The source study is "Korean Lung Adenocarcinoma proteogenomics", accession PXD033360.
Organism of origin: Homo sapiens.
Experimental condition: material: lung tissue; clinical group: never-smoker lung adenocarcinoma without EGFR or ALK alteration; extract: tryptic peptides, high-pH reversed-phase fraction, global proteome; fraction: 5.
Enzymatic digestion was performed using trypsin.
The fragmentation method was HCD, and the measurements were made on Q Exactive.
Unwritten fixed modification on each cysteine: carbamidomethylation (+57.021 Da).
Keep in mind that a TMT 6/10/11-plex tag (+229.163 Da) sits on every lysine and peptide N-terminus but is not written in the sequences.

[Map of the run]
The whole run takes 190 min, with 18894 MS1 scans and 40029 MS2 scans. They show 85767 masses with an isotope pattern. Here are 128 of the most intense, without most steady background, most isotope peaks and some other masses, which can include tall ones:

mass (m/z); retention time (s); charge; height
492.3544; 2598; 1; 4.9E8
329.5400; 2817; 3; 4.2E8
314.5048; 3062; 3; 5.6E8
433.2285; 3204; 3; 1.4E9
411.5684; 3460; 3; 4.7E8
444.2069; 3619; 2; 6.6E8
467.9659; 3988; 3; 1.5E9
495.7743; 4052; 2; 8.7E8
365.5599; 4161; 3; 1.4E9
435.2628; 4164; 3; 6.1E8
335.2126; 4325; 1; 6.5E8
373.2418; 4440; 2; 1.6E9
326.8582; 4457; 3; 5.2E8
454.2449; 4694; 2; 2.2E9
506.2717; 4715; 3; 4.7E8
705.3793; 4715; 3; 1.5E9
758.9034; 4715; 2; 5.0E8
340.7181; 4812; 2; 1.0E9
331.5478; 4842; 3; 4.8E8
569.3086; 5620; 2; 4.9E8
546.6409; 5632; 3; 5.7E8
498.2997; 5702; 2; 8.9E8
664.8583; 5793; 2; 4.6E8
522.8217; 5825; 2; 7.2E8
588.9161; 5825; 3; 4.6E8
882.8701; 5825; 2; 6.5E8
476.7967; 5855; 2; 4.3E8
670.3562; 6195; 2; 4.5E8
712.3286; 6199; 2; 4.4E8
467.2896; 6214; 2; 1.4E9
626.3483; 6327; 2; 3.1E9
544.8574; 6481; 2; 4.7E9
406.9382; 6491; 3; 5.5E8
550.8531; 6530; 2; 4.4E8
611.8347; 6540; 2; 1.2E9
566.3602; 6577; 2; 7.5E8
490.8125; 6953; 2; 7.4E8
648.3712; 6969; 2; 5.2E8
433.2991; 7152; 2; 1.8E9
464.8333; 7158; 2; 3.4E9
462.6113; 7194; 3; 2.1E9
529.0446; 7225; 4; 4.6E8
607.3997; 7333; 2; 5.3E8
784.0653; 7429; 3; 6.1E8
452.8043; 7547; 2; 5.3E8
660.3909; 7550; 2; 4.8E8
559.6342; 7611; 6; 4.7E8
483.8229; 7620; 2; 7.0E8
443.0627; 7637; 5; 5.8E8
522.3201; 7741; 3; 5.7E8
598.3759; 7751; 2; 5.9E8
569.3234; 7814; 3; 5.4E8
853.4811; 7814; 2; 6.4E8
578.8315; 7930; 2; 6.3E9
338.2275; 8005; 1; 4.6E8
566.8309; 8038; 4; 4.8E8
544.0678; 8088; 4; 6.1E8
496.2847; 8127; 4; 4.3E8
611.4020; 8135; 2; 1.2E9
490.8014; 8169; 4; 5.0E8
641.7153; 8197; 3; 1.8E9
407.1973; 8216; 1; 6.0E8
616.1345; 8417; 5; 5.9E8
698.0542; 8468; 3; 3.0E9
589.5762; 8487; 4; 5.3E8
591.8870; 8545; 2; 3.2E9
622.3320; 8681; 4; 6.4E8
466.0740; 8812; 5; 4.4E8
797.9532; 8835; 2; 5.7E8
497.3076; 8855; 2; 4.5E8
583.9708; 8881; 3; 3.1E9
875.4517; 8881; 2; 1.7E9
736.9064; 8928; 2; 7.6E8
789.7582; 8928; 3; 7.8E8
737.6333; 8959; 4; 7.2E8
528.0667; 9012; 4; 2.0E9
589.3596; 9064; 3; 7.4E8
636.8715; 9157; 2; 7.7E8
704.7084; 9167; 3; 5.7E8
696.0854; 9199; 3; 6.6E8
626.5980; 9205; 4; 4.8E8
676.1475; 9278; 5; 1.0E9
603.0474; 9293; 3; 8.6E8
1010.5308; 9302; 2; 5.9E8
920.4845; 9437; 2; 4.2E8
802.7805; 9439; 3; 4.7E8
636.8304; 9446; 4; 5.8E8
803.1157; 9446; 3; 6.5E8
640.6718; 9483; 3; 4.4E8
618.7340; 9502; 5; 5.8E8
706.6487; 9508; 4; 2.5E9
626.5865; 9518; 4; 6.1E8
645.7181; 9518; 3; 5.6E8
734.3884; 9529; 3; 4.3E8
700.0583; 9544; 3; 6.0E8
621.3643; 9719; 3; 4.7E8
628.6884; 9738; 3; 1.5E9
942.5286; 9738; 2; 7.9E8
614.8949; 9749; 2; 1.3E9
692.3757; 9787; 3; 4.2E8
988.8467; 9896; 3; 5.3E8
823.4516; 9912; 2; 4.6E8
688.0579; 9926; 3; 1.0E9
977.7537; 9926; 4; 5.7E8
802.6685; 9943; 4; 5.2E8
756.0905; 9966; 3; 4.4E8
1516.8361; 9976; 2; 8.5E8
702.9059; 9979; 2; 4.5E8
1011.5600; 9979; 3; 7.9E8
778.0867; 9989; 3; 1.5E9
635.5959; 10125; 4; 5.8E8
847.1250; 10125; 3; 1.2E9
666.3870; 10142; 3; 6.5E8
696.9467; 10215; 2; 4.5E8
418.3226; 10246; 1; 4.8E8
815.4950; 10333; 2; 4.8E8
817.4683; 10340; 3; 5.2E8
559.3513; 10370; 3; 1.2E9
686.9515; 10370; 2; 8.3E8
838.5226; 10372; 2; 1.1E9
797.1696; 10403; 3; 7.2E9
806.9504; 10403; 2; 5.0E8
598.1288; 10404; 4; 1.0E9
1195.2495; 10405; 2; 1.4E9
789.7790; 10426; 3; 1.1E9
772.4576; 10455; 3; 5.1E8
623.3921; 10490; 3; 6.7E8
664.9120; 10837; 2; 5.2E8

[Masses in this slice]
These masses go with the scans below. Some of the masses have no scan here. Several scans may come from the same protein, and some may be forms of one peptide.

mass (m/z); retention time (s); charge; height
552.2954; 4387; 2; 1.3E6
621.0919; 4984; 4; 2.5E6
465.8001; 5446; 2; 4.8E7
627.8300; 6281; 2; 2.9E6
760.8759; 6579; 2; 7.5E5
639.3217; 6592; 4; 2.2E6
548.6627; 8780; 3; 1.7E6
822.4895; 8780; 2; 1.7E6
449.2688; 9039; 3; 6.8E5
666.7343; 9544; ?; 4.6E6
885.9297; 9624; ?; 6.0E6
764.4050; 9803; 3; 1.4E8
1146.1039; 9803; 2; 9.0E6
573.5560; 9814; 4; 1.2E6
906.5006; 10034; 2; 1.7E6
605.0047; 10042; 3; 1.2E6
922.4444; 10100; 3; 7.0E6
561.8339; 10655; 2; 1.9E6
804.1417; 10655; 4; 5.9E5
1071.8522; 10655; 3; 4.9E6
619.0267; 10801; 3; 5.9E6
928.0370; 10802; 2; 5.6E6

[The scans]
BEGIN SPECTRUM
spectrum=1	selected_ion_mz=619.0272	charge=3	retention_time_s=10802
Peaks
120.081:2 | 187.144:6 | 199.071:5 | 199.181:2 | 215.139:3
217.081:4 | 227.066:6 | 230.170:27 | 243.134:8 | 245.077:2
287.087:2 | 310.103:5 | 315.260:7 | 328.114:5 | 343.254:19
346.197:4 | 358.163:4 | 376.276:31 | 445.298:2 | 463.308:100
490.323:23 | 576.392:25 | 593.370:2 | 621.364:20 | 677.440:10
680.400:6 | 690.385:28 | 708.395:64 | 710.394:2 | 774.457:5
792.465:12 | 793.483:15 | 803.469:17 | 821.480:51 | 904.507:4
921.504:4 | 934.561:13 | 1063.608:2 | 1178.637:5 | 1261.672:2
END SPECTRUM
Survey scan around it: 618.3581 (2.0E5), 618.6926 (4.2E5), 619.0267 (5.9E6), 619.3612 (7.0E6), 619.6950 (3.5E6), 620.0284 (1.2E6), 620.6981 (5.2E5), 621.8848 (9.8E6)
Potential peptides:
#1 LFMSLLEDTLSK | very strong, 99%
Ions assigned:
* 463.31 = y(2)
* 708.40 = b(4)
* 821.48 = b(5)
* 376.28 = y(1)
* 690.39 = b(4)-H2O
* 230.17 = cleaved tag
* 576.39 = y(3)
* 490.32 = b(2)
* 621.36 = b(3)
* 343.25 = b(1)
* 803.47 = b(5)-H2O
* 793.48 = a(5)
* 934.56 = b(6)
* 792.47 = y(5)
* 677.44 = y(4)
* 243.13 = int(LE)
* 315.26 = a(1)
* 680.40 = a(4)
* 187.14 = int(TL-CO)
* 227.07 = int(ED-H2O)
* 1178.64 = b(8)
* 199.07 = int(DT-H2O)
* 774.46 = y(5)-H2O
* 921.50 = y(6)
* 358.16 = int(LED)
* 217.08 = int(DT)
* 215.14 = int(TL)
* 1063.61 = b(7)
* 593.37 = a(3)
* 445.30 = y(2)-H2O
* 120.08 = immonium F
* 245.08 = int(ED)
* 1261.67 = b(9)-H2O

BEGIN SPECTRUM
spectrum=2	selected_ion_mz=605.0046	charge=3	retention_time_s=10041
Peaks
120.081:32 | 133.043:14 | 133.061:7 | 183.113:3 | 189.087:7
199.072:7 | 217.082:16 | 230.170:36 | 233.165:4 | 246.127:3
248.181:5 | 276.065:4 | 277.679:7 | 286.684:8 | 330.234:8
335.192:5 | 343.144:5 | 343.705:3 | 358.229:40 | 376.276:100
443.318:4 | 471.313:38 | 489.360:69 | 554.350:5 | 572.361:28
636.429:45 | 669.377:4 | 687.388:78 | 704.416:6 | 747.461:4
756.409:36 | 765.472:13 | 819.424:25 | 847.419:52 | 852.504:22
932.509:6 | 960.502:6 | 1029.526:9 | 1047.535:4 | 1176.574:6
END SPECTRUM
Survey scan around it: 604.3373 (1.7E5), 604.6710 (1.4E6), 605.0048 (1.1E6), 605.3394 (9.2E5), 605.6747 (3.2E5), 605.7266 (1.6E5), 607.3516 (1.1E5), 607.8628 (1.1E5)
Potential peptides:
#1 QLTDCISEFLK via the M+1 peak | very strong, 99%
Ions assigned:
* 376.28 = y(1)
* 687.39 = b(4)
* 489.36 = y(2)
* 847.42 = b(5)
* 636.43 = y(3)
* 358.23 = b(1)
* 471.31 = b(2)
* 230.17 = cleaved tag
* 120.08 = immonium F
* 572.36 = b(3)
* 819.42 = a(5)
* 852.50 = y(5)
* 217.08 = int(TD)
* 133.04 = immonium C(cam)
* 765.47 = y(4)
* 1029.53 = b(7)-H2O
* 330.23 = a(1)
* 189.09 = int(TD-CO)
* 199.07 = int(TD-H2O)
* 960.50 = b(6)
* 932.51 = a(6)
* 1176.57 = b(8)
* 554.35 = b(3)-H2O
* 276.07 = int(DC)
* 669.38 = b(4)-H2O
* 747.46 = y(4)-H2O
* 443.32 = a(2)
* 1047.54 = b(7)

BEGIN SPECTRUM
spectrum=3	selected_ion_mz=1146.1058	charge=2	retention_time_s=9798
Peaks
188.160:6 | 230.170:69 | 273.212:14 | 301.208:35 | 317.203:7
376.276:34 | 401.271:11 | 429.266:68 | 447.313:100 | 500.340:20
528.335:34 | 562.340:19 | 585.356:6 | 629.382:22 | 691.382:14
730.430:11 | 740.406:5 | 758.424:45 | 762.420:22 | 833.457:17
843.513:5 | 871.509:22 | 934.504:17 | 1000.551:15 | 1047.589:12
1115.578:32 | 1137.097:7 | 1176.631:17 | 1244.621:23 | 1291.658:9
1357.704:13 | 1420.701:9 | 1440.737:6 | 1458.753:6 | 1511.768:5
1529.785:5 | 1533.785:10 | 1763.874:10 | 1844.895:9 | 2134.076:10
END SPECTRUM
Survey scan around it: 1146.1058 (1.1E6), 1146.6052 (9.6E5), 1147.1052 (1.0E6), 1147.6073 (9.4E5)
Potential peptides:
#1 AQVTELEDELTAAEDAK | very strong, 99%
Ions assigned:
* 447.31 = y(2)
* 230.17 = cleaved tag
* 429.27 = b(2)
* 758.42 = b(5)
* 301.21 = b(1)
* 376.28 = y(1)
* 528.34 = b(3)
* 1115.58 = b(8)
* 1244.62 = b(9)
* 629.38 = b(4)
* 871.51 = b(6)
* 762.42 = y(5)
* 500.34 = a(3)
* 562.34 = y(3)
* 833.46 = y(6)
* 934.50 = y(7)
* 1176.63 = y(9)
* 1000.55 = b(7)
* 273.21 = a(1)
* 691.38 = y(4)
* 1357.70 = b(10)
* 1047.59 = y(8)
* 730.43 = a(5)
* 401.27 = a(2)
* 1533.79 = y(12)
* 1763.87 = y(14)
* 1291.66 = y(10)
* 1420.70 = y(11)
* 1844.90 = b(15)
* 1137.10 = p-H2O 2+
* 1458.75 = b(11)
* 1440.74 = b(11)-H2O
* 1511.77 = b(12)-H2O
* 1529.79 = b(12)
* 843.51 = a(6)

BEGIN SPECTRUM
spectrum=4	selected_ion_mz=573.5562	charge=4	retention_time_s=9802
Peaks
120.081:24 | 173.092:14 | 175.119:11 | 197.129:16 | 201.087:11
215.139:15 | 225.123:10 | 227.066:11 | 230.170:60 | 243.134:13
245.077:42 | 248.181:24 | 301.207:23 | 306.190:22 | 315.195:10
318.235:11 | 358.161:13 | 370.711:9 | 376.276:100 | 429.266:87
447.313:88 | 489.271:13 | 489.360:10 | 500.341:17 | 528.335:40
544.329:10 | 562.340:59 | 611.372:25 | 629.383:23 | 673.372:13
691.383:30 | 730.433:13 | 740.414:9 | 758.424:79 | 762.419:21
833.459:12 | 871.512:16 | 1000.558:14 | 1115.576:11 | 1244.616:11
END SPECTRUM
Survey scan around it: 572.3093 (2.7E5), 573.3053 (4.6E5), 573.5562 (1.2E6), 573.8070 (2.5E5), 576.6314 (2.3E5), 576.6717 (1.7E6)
The same neutral mass as scan 3, in a different charge state and at about the same time. The peaks in common include that scan's b(8), b(9), y(1), y(2), y(3), y(4), y(5) and y(6).
Potential peptides:
#1 AQVTELEDELTAAEDAK | very strong, 99%
Ions assigned:
* 376.28 = y(1)
* 447.31 = y(2)
* 429.27 = b(2)
* 758.42 = b(5)
* 230.17 = cleaved tag
* 562.34 = y(3)
* 245.08 = int(ED)
* 528.34 = b(3)
* 691.38 = y(4)
* 611.37 = b(4)-H2O
* 629.38 = b(4)
* 301.21 = b(1)
* 762.42 = y(5)
* 500.34 = a(3)
* 197.13 = int(LT-H2O)
* 871.51 = b(6)
* 215.14 = int(LT)
* 1000.56 = b(7)
* 173.09 = int(TA)
* 358.16 = int(LED)
* 243.13 = int(EL)
* 730.43 = a(5)
* 673.37 = y(4)-H2O
* 833.46 = y(6)
* 1244.62 = b(9)
* 1115.58 = b(8)
* 201.09 = int(AE)
* 227.07 = int(ED-H2O)
* 225.12 = int(EL-H2O)
* 544.33 = y(3)-H2O
* 740.41 = b(5)-H2O

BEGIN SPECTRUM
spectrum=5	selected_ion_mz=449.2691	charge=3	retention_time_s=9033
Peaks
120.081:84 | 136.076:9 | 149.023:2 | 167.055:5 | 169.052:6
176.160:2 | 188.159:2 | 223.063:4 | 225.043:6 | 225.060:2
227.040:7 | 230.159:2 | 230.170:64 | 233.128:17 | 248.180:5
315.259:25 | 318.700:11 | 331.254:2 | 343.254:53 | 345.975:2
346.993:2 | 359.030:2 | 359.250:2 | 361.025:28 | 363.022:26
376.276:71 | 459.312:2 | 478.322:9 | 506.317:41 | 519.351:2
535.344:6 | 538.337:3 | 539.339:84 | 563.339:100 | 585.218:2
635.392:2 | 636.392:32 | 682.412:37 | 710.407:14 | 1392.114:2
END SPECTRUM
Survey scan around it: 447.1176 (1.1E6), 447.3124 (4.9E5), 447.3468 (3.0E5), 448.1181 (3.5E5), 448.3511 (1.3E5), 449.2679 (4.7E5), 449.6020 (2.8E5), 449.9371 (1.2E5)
Potential peptides:
#1 LYGFPYK | very strong, 99%
Ions assigned:
* 563.34 = b(3)
* 539.34 = y(2)
* 120.08 = immonium F
* 376.28 = y(1)
* 230.17 = cleaved tag
* 343.25 = b(1)
* 506.32 = b(2)
* 682.41 = a(4)
* 636.39 = y(3)
* 315.26 = a(1)
* 710.41 = b(4)
* 318.70 = y(3) 2+
* 136.08 = immonium Y
* 478.32 = a(2)
* 535.34 = a(3)
* 359.25 = y(1)-NH3

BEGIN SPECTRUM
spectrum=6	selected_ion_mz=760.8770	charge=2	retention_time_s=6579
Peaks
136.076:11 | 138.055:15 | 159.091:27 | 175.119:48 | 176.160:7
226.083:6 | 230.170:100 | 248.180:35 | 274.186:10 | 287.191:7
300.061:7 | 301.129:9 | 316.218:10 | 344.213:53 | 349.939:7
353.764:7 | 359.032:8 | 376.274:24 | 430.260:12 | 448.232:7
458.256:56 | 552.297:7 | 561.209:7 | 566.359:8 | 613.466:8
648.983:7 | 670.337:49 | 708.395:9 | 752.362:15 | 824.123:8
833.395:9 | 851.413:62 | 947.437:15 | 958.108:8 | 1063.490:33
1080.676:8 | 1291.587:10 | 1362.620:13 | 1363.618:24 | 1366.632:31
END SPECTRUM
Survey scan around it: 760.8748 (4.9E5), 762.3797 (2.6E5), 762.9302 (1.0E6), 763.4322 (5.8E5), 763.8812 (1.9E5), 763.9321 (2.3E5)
Potential peptides:
#1 NNPDYNWNVR | very strong, 99%
Ions assigned:
* 230.17 = cleaved tag
* 851.41 = y(6)
* 458.26 = b(2)
* 344.21 = b(1)
* 670.34 = b(4)
* 175.12 = y(1)
* 1063.49 = y(8)
* 159.09 = immonium W
* 947.44 = b(6)
* 752.36 = p-NH3 2+
* 430.26 = a(2)
* 136.08 = immonium Y
* 274.19 = y(2)
* 316.22 = a(1)
* 301.13 = int(NW)
* 833.40 = b(5)

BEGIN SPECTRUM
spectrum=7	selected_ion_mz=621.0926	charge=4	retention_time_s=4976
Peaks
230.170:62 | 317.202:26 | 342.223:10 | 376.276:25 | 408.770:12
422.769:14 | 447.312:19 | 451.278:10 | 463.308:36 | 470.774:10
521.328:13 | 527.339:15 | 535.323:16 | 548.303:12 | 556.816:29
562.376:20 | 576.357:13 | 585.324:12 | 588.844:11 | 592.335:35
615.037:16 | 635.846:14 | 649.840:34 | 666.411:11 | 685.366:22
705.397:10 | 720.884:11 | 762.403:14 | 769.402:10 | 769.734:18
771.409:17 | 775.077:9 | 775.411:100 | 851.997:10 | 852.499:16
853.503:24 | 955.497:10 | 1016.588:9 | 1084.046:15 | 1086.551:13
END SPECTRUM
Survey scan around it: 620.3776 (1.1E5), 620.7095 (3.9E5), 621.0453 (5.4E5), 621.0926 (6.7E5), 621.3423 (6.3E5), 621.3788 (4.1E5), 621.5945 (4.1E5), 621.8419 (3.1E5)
Potential peptides:
#1 SPLRQETQEAPGPREEAK | very strong, 99%
Ions assigned:
* 230.17 = cleaved tag
* 592.34 = y(9) 2+
* 556.82 = y(8) 2+
* 317.20 = b(1)
* 376.28 = y(1)
* 685.37 = b(10) 2+
* 447.31 = y(2)
* 771.41 = y(12) 2+
* 527.34 = b(3)
* 762.40 = b(12) 2+
* 576.36 = y(3)
* 548.30 = y(8)-NH3 2+
* 585.32 = b(8) 2+
* 720.88 = y(11) 2+
* 666.41 = b(4)-NH3
* 470.77 = b(6) 2+
* 705.40 = y(4)
* 342.22 = b(4) 2+

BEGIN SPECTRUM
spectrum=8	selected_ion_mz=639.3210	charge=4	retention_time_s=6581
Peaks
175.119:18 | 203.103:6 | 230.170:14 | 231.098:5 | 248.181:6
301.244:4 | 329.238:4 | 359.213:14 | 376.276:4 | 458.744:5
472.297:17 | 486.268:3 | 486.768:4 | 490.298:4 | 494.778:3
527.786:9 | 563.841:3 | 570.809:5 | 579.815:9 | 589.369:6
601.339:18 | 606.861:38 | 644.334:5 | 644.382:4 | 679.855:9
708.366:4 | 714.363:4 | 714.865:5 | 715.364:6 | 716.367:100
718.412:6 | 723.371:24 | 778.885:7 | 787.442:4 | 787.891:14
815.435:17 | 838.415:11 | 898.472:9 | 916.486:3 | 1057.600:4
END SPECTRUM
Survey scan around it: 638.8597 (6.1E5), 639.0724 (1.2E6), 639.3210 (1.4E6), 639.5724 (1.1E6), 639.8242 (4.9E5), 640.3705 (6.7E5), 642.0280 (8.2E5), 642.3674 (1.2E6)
Potential peptides:
#1 ELEDVTESAESM(ox)NREVTTLR | very strong, 99%
Ions assigned:
* 716.37 = b(4)
* 601.34 = b(3)
* 175.12 = y(1)
* 815.44 = b(5)
* 472.30 = b(2)
* 359.21 = b(1)
* 230.17 = cleaved tag
* 898.47 = b(6)-H2O
* 203.10 = int(TT)
* 589.37 = y(5)
* 718.41 = y(6)
* 231.10 = int(TE)
* 486.77 = y(8)-NH3 2+ isotope
* 490.30 = y(4)
* 787.44 = a(5)
* 486.27 = y(8)-NH3 2+
* 494.78 = y(8) 2+
* 916.49 = b(6)

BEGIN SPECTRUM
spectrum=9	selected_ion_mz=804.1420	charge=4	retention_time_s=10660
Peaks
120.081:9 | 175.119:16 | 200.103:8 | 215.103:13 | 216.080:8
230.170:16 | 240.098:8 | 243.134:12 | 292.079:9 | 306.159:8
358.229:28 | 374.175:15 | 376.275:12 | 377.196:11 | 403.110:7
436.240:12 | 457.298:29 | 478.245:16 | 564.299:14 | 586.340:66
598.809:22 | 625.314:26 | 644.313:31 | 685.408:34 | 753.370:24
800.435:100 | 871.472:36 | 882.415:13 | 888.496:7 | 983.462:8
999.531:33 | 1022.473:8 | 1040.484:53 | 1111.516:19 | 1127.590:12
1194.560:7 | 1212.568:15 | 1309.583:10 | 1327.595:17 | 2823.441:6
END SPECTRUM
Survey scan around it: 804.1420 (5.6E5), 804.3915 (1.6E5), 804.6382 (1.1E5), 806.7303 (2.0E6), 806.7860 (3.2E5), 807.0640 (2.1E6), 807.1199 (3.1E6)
Potential peptides:
#1 QVEVDAQQCMLEILDTAGTEQFTAMR | very strong, 99%
Ions assigned:
* 800.44 = b(5)
* 586.34 = b(3)
* 1040.48 = y(9)
* 871.47 = b(6)
* 685.41 = b(4)
* 999.53 = b(7)
* 457.30 = b(2)
* 358.23 = b(1)
* 625.31 = y(5)
* 753.37 = y(6)
* 1111.52 = y(10)
* 1327.60 = y(12)
* 478.25 = y(4)
* 175.12 = y(1)
* 230.17 = cleaved tag
* 1212.57 = y(11)
* 374.18 = int(MLE)
* 882.42 = y(7)
* 215.10 = int(VD)
* 1127.59 = b(8)
* 243.13 = int(LE)
* 377.20 = y(3)
* 1309.58 = y(12)-H2O
* 120.08 = immonium F
* 292.08 = int(CM)
* 983.46 = y(8)
* 1022.47 = y(9)-H2O
* 306.16 = y(2)
* 200.10 = int(AQ)
* 1194.56 = y(11)-H2O

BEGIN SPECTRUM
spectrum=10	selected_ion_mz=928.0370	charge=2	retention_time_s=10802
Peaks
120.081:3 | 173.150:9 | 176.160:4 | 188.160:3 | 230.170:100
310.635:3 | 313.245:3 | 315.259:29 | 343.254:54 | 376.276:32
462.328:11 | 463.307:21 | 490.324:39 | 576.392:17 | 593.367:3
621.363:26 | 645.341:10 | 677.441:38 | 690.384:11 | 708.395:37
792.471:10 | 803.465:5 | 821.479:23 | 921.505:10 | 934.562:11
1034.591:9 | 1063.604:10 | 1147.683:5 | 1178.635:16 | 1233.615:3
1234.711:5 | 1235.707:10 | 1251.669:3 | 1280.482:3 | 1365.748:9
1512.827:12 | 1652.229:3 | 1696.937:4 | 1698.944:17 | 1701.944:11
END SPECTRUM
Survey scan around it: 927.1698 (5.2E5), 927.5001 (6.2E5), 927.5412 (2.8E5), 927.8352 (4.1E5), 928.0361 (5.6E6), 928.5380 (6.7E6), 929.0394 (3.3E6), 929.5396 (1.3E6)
Same neutral mass as scan 1, in a different charge state and at about the same time. Shared peaks include scan 1's b(7), b(8), y(1), y(2), y(3), y(4), y(5) and y(6).
Potential peptides:
#1 LFMSLLEDTLSK | very strong, 99%
Ions assigned:
* 230.17 = cleaved tag
* 343.25 = b(1)
* 490.32 = b(2)
* 677.44 = y(4)
* 708.40 = b(4)
* 376.28 = y(1)
* 315.26 = a(1)
* 621.36 = b(3)
* 821.48 = b(5)
* 463.31 = y(2)
* 576.39 = y(3)
* 1178.64 = b(8)
* 1512.83 = y(11)
* 462.33 = a(2)
* 934.56 = b(6)
* 690.38 = b(4)-H2O
* 792.47 = y(5)
* 1063.60 = b(7)
* 921.51 = y(6)
* 1365.75 = y(10)
* 1034.59 = y(7)
* 803.47 = b(5)-H2O
* 1234.71 = y(9)
* 1147.68 = y(8)
* 593.37 = a(3)
* 120.08 = immonium F

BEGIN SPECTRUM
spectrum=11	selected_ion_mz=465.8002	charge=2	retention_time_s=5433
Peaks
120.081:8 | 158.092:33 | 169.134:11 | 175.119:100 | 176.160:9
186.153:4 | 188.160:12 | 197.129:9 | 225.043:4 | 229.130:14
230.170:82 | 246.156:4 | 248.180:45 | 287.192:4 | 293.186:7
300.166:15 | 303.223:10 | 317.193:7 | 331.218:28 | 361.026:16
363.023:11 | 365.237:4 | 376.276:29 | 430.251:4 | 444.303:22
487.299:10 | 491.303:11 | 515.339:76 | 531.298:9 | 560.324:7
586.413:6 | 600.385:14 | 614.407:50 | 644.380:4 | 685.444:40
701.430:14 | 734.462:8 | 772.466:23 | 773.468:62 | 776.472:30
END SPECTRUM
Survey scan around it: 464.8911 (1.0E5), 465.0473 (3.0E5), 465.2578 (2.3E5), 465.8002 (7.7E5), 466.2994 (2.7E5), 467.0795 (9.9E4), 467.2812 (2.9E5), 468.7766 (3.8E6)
Potential peptides:
#1 TLAVAAR | very strong, 99%
Ions assigned:
* 175.12 = y(1)
* 230.17 = cleaved tag
* 515.34 = b(3)
* 614.41 = b(4)
* 685.44 = b(5)
* 158.09 = y(1)-NH3
* 331.22 = b(1)
* 444.30 = b(2)
* 300.17 = y(3)-NH3
* 600.39 = y(6)
* 229.13 = y(2)-NH3
* 487.30 = y(5)
* 303.22 = a(1)
* 317.19 = y(3)
* 586.41 = a(4)
* 246.16 = y(2)

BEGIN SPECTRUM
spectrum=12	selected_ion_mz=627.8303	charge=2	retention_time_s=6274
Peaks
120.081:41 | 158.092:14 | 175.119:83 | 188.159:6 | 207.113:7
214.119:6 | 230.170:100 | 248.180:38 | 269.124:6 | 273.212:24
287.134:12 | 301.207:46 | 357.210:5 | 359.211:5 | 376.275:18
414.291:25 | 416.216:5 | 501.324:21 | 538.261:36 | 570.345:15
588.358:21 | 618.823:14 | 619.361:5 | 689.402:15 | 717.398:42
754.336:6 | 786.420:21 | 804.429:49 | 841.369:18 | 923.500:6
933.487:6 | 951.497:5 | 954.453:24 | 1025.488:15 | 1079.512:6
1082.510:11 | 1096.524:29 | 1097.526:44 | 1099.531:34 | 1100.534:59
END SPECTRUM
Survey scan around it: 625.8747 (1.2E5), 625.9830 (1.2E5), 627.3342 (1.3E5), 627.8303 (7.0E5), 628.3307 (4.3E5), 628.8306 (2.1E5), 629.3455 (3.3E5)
Potential peptides:
#1 ALSSESFER | very strong, 99%
Ions assigned:
* 230.17 = cleaved tag
* 175.12 = y(1)
* 804.43 = b(6)
* 301.21 = b(1)
* 717.40 = b(5)
* 120.08 = immonium F
* 538.26 = y(4)
* 414.29 = b(2)
* 273.21 = a(1)
* 954.45 = y(8)
* 786.42 = b(6)-H2O
* 588.36 = b(4)
* 501.32 = b(3)
* 841.37 = y(7)
* 570.35 = b(4)-H2O
* 689.40 = a(5)
* 158.09 = y(1)-NH3
* 618.82 = p-H2O 2+
* 287.13 = y(2)-NH3
* 754.34 = y(6)
* 933.49 = b(7)-H2O
* 923.50 = a(7)
* 951.50 = b(7)

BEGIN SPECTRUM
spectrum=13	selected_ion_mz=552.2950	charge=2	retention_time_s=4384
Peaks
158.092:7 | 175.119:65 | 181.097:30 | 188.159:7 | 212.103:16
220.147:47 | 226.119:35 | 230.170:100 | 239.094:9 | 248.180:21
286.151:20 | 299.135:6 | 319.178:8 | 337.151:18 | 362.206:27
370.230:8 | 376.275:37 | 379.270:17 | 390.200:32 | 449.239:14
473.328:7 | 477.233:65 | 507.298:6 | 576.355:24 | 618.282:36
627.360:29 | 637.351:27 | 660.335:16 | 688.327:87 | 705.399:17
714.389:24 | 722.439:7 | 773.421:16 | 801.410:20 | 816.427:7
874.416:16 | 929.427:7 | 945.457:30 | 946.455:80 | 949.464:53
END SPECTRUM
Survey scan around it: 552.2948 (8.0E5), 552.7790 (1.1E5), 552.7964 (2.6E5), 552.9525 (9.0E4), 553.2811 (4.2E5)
Potential peptides:
#1 CSPNLQR | moderate, 75%
#2 other | very weak, 25%
Ions assigned:
* 230.17 = cleaved tag
* 688.33 = b(4)
* 175.12 = y(1)
* 477.23 = b(2)
* 390.20 = b(1)
* 627.36 = y(5)
* 362.21 = a(1)
* 714.39 = y(6)
* 286.15 = y(2)-NH3
* 801.41 = b(5)
* 660.34 = a(4)
* 773.42 = a(5)
* 449.24 = a(2)
* 158.09 = y(1)-NH3
* 299.14 = int(SPN)

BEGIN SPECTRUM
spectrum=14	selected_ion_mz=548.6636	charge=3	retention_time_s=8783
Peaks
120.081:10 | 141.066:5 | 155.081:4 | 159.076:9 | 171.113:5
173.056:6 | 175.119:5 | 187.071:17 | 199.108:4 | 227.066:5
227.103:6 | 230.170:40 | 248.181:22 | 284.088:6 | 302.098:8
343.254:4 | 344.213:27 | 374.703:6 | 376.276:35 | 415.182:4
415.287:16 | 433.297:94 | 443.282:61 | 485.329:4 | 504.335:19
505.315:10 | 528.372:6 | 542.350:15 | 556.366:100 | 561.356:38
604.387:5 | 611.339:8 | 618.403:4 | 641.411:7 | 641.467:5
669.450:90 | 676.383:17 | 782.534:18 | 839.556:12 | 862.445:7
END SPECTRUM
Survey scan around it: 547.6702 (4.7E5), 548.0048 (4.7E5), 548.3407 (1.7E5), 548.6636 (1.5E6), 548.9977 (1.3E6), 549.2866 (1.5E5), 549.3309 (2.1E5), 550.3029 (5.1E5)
Potential peptides:
#1 NVLLLGEDGAGK | very strong, 99%
Ions assigned:
* 556.37 = b(3)
* 433.30 = y(2)
* 669.45 = b(4)
* 443.28 = b(2)
* 230.17 = cleaved tag
* 561.36 = y(4)
* 376.28 = y(1)
* 344.21 = b(1)
* 504.34 = y(3)
* 782.53 = b(5)
* 676.38 = y(5)
* 187.07 = int(GE)
* 415.29 = a(2)
* 839.56 = b(6)
* 159.08 = int(GE-CO)
* 302.10 = int(GED)
* 862.45 = y(7)
* 528.37 = a(3)
* 284.09 = int(GED-H2O)
* 173.06 = int(DG)
* 171.11 = int(LG)
* 415.18 = int(LGED)

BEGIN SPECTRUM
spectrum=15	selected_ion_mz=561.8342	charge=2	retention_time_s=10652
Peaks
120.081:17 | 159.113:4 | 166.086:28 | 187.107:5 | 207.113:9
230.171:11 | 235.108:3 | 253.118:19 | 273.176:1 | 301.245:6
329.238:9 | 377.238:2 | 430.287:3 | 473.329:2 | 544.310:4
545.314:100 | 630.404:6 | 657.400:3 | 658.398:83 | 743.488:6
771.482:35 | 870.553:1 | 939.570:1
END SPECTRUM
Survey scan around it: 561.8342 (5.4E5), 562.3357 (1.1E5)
Potential peptides:
#1 VTDIIVSF | very strong, 99%
Ions assigned:
* 545.31 = b(3)
* 658.40 = b(4)
* 771.48 = b(5)
* 166.09 = y(1)
* 253.12 = y(2)
* 120.08 = immonium F
* 230.17 = cleaved tag
* 329.24 = b(1)
* 743.49 = a(5)
* 301.25 = a(1)
* 630.40 = a(4)
* 187.11 = int(VS)
* 159.11 = int(VS-CO)
* 430.29 = b(2)
* 235.11 = y(2)-H2O
* 870.55 = b(6)
* 939.57 = b(7)-H2O

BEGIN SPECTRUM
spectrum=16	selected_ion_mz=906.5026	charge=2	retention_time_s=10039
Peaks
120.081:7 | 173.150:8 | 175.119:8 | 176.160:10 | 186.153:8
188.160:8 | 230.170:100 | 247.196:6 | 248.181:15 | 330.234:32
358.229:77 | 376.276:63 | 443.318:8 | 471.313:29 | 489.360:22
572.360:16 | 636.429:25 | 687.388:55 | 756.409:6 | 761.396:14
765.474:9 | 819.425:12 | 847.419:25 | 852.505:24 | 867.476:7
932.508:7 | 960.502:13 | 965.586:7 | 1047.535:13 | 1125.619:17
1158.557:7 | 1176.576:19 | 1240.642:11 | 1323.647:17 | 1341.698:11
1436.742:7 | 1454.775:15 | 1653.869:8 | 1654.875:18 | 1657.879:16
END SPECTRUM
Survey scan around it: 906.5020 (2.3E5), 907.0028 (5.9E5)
Potential peptides:
#1 QLTDCISEFLK | very strong, 99%
Ions assigned:
* 230.17 = cleaved tag
* 358.23 = b(1)
* 376.28 = y(1)
* 687.39 = b(4)
* 330.23 = a(1)
* 471.31 = b(2)
* 636.43 = y(3)
* 847.42 = b(5)
* 852.51 = y(5)
* 489.36 = y(2)
* 1176.58 = b(8)
* 1323.65 = b(9)
* 1125.62 = y(7)
* 572.36 = b(3)
* 1454.78 = y(10)
* 960.50 = b(6)
* 1047.54 = b(7)
* 819.43 = a(5)
* 1341.70 = y(9)
* 1240.64 = y(8)
* 765.47 = y(4)
* 443.32 = a(2)
* 932.51 = a(6)
* 120.08 = immonium F
* 965.59 = y(6)
* 1158.56 = b(8)-H2O
* 1436.74 = b(10)

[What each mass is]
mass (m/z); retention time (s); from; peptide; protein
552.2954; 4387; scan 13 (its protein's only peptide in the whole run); CSPNLQR (uncertain); LRRK2, if the peptide is right (rests on one peptide)
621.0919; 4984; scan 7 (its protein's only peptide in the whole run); SPLRQETQEAPGPREEAK; CGREF1 (rests on one peptide)
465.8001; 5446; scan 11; TLAVAAR; MYH14
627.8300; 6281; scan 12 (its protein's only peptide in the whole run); ALSSESFER; PDK3 (rests on one peptide)
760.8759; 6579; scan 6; NNPDYNWNVR; CHD2
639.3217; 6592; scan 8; ELEDVTESAESM(ox)NREVTTLR; MYH14
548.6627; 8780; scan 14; NVLLLGEDGAGK; DYNC1LI1
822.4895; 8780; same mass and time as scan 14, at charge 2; NVLLLGEDGAGK; DYNC1LI1
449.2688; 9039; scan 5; LYGFPYK; DYNC1LI1
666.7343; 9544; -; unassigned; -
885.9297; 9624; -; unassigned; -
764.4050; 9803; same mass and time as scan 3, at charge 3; AQVTELEDELTAAEDAK; MYH14
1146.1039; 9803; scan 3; AQVTELEDELTAAEDAK; MYH14
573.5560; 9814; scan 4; AQVTELEDELTAAEDAK; MYH14
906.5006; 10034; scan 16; QLTDCISEFLK; USP48
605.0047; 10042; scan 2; QLTDCISEFLK via the M+1 peak; USP48
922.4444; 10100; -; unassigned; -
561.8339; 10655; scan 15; VTDIIVSF; MYH14
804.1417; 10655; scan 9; QVEVDAQQCMLEILDTAGTEQFTAMR; RAP1B (or a close relative)
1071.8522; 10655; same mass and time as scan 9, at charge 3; QVEVDAQQCMLEILDTAGTEQFTAMR; RAP1B (or a close relative)
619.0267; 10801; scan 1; LFMSLLEDTLSK; USP48
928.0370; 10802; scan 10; LFMSLLEDTLSK; USP48

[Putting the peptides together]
- Scans 1, 2, 10 and 16: 2 peptides of Ubiquitin carboxyl-terminal hydrolase 48 (USP48, Q86UV5). These scans cover residues 188-199 and 248-258 of its 1035 residues.
- Scans 3, 4, 8, 11 and 15: 4 peptides of Myosin-14 (MYH14, Q7Z406). These scans cover residues 803-810, 1563-1579, 1630-1636 and 1923-1942 of its 1995 residues.
- Scans 5 and 14: 2 peptides of Cytoplasmic dynein 1 light intermediate chain 1 (DYNC1LI1, Q9Y6G9). These scans cover residues 69-80 and 304-310 of its 523 residues.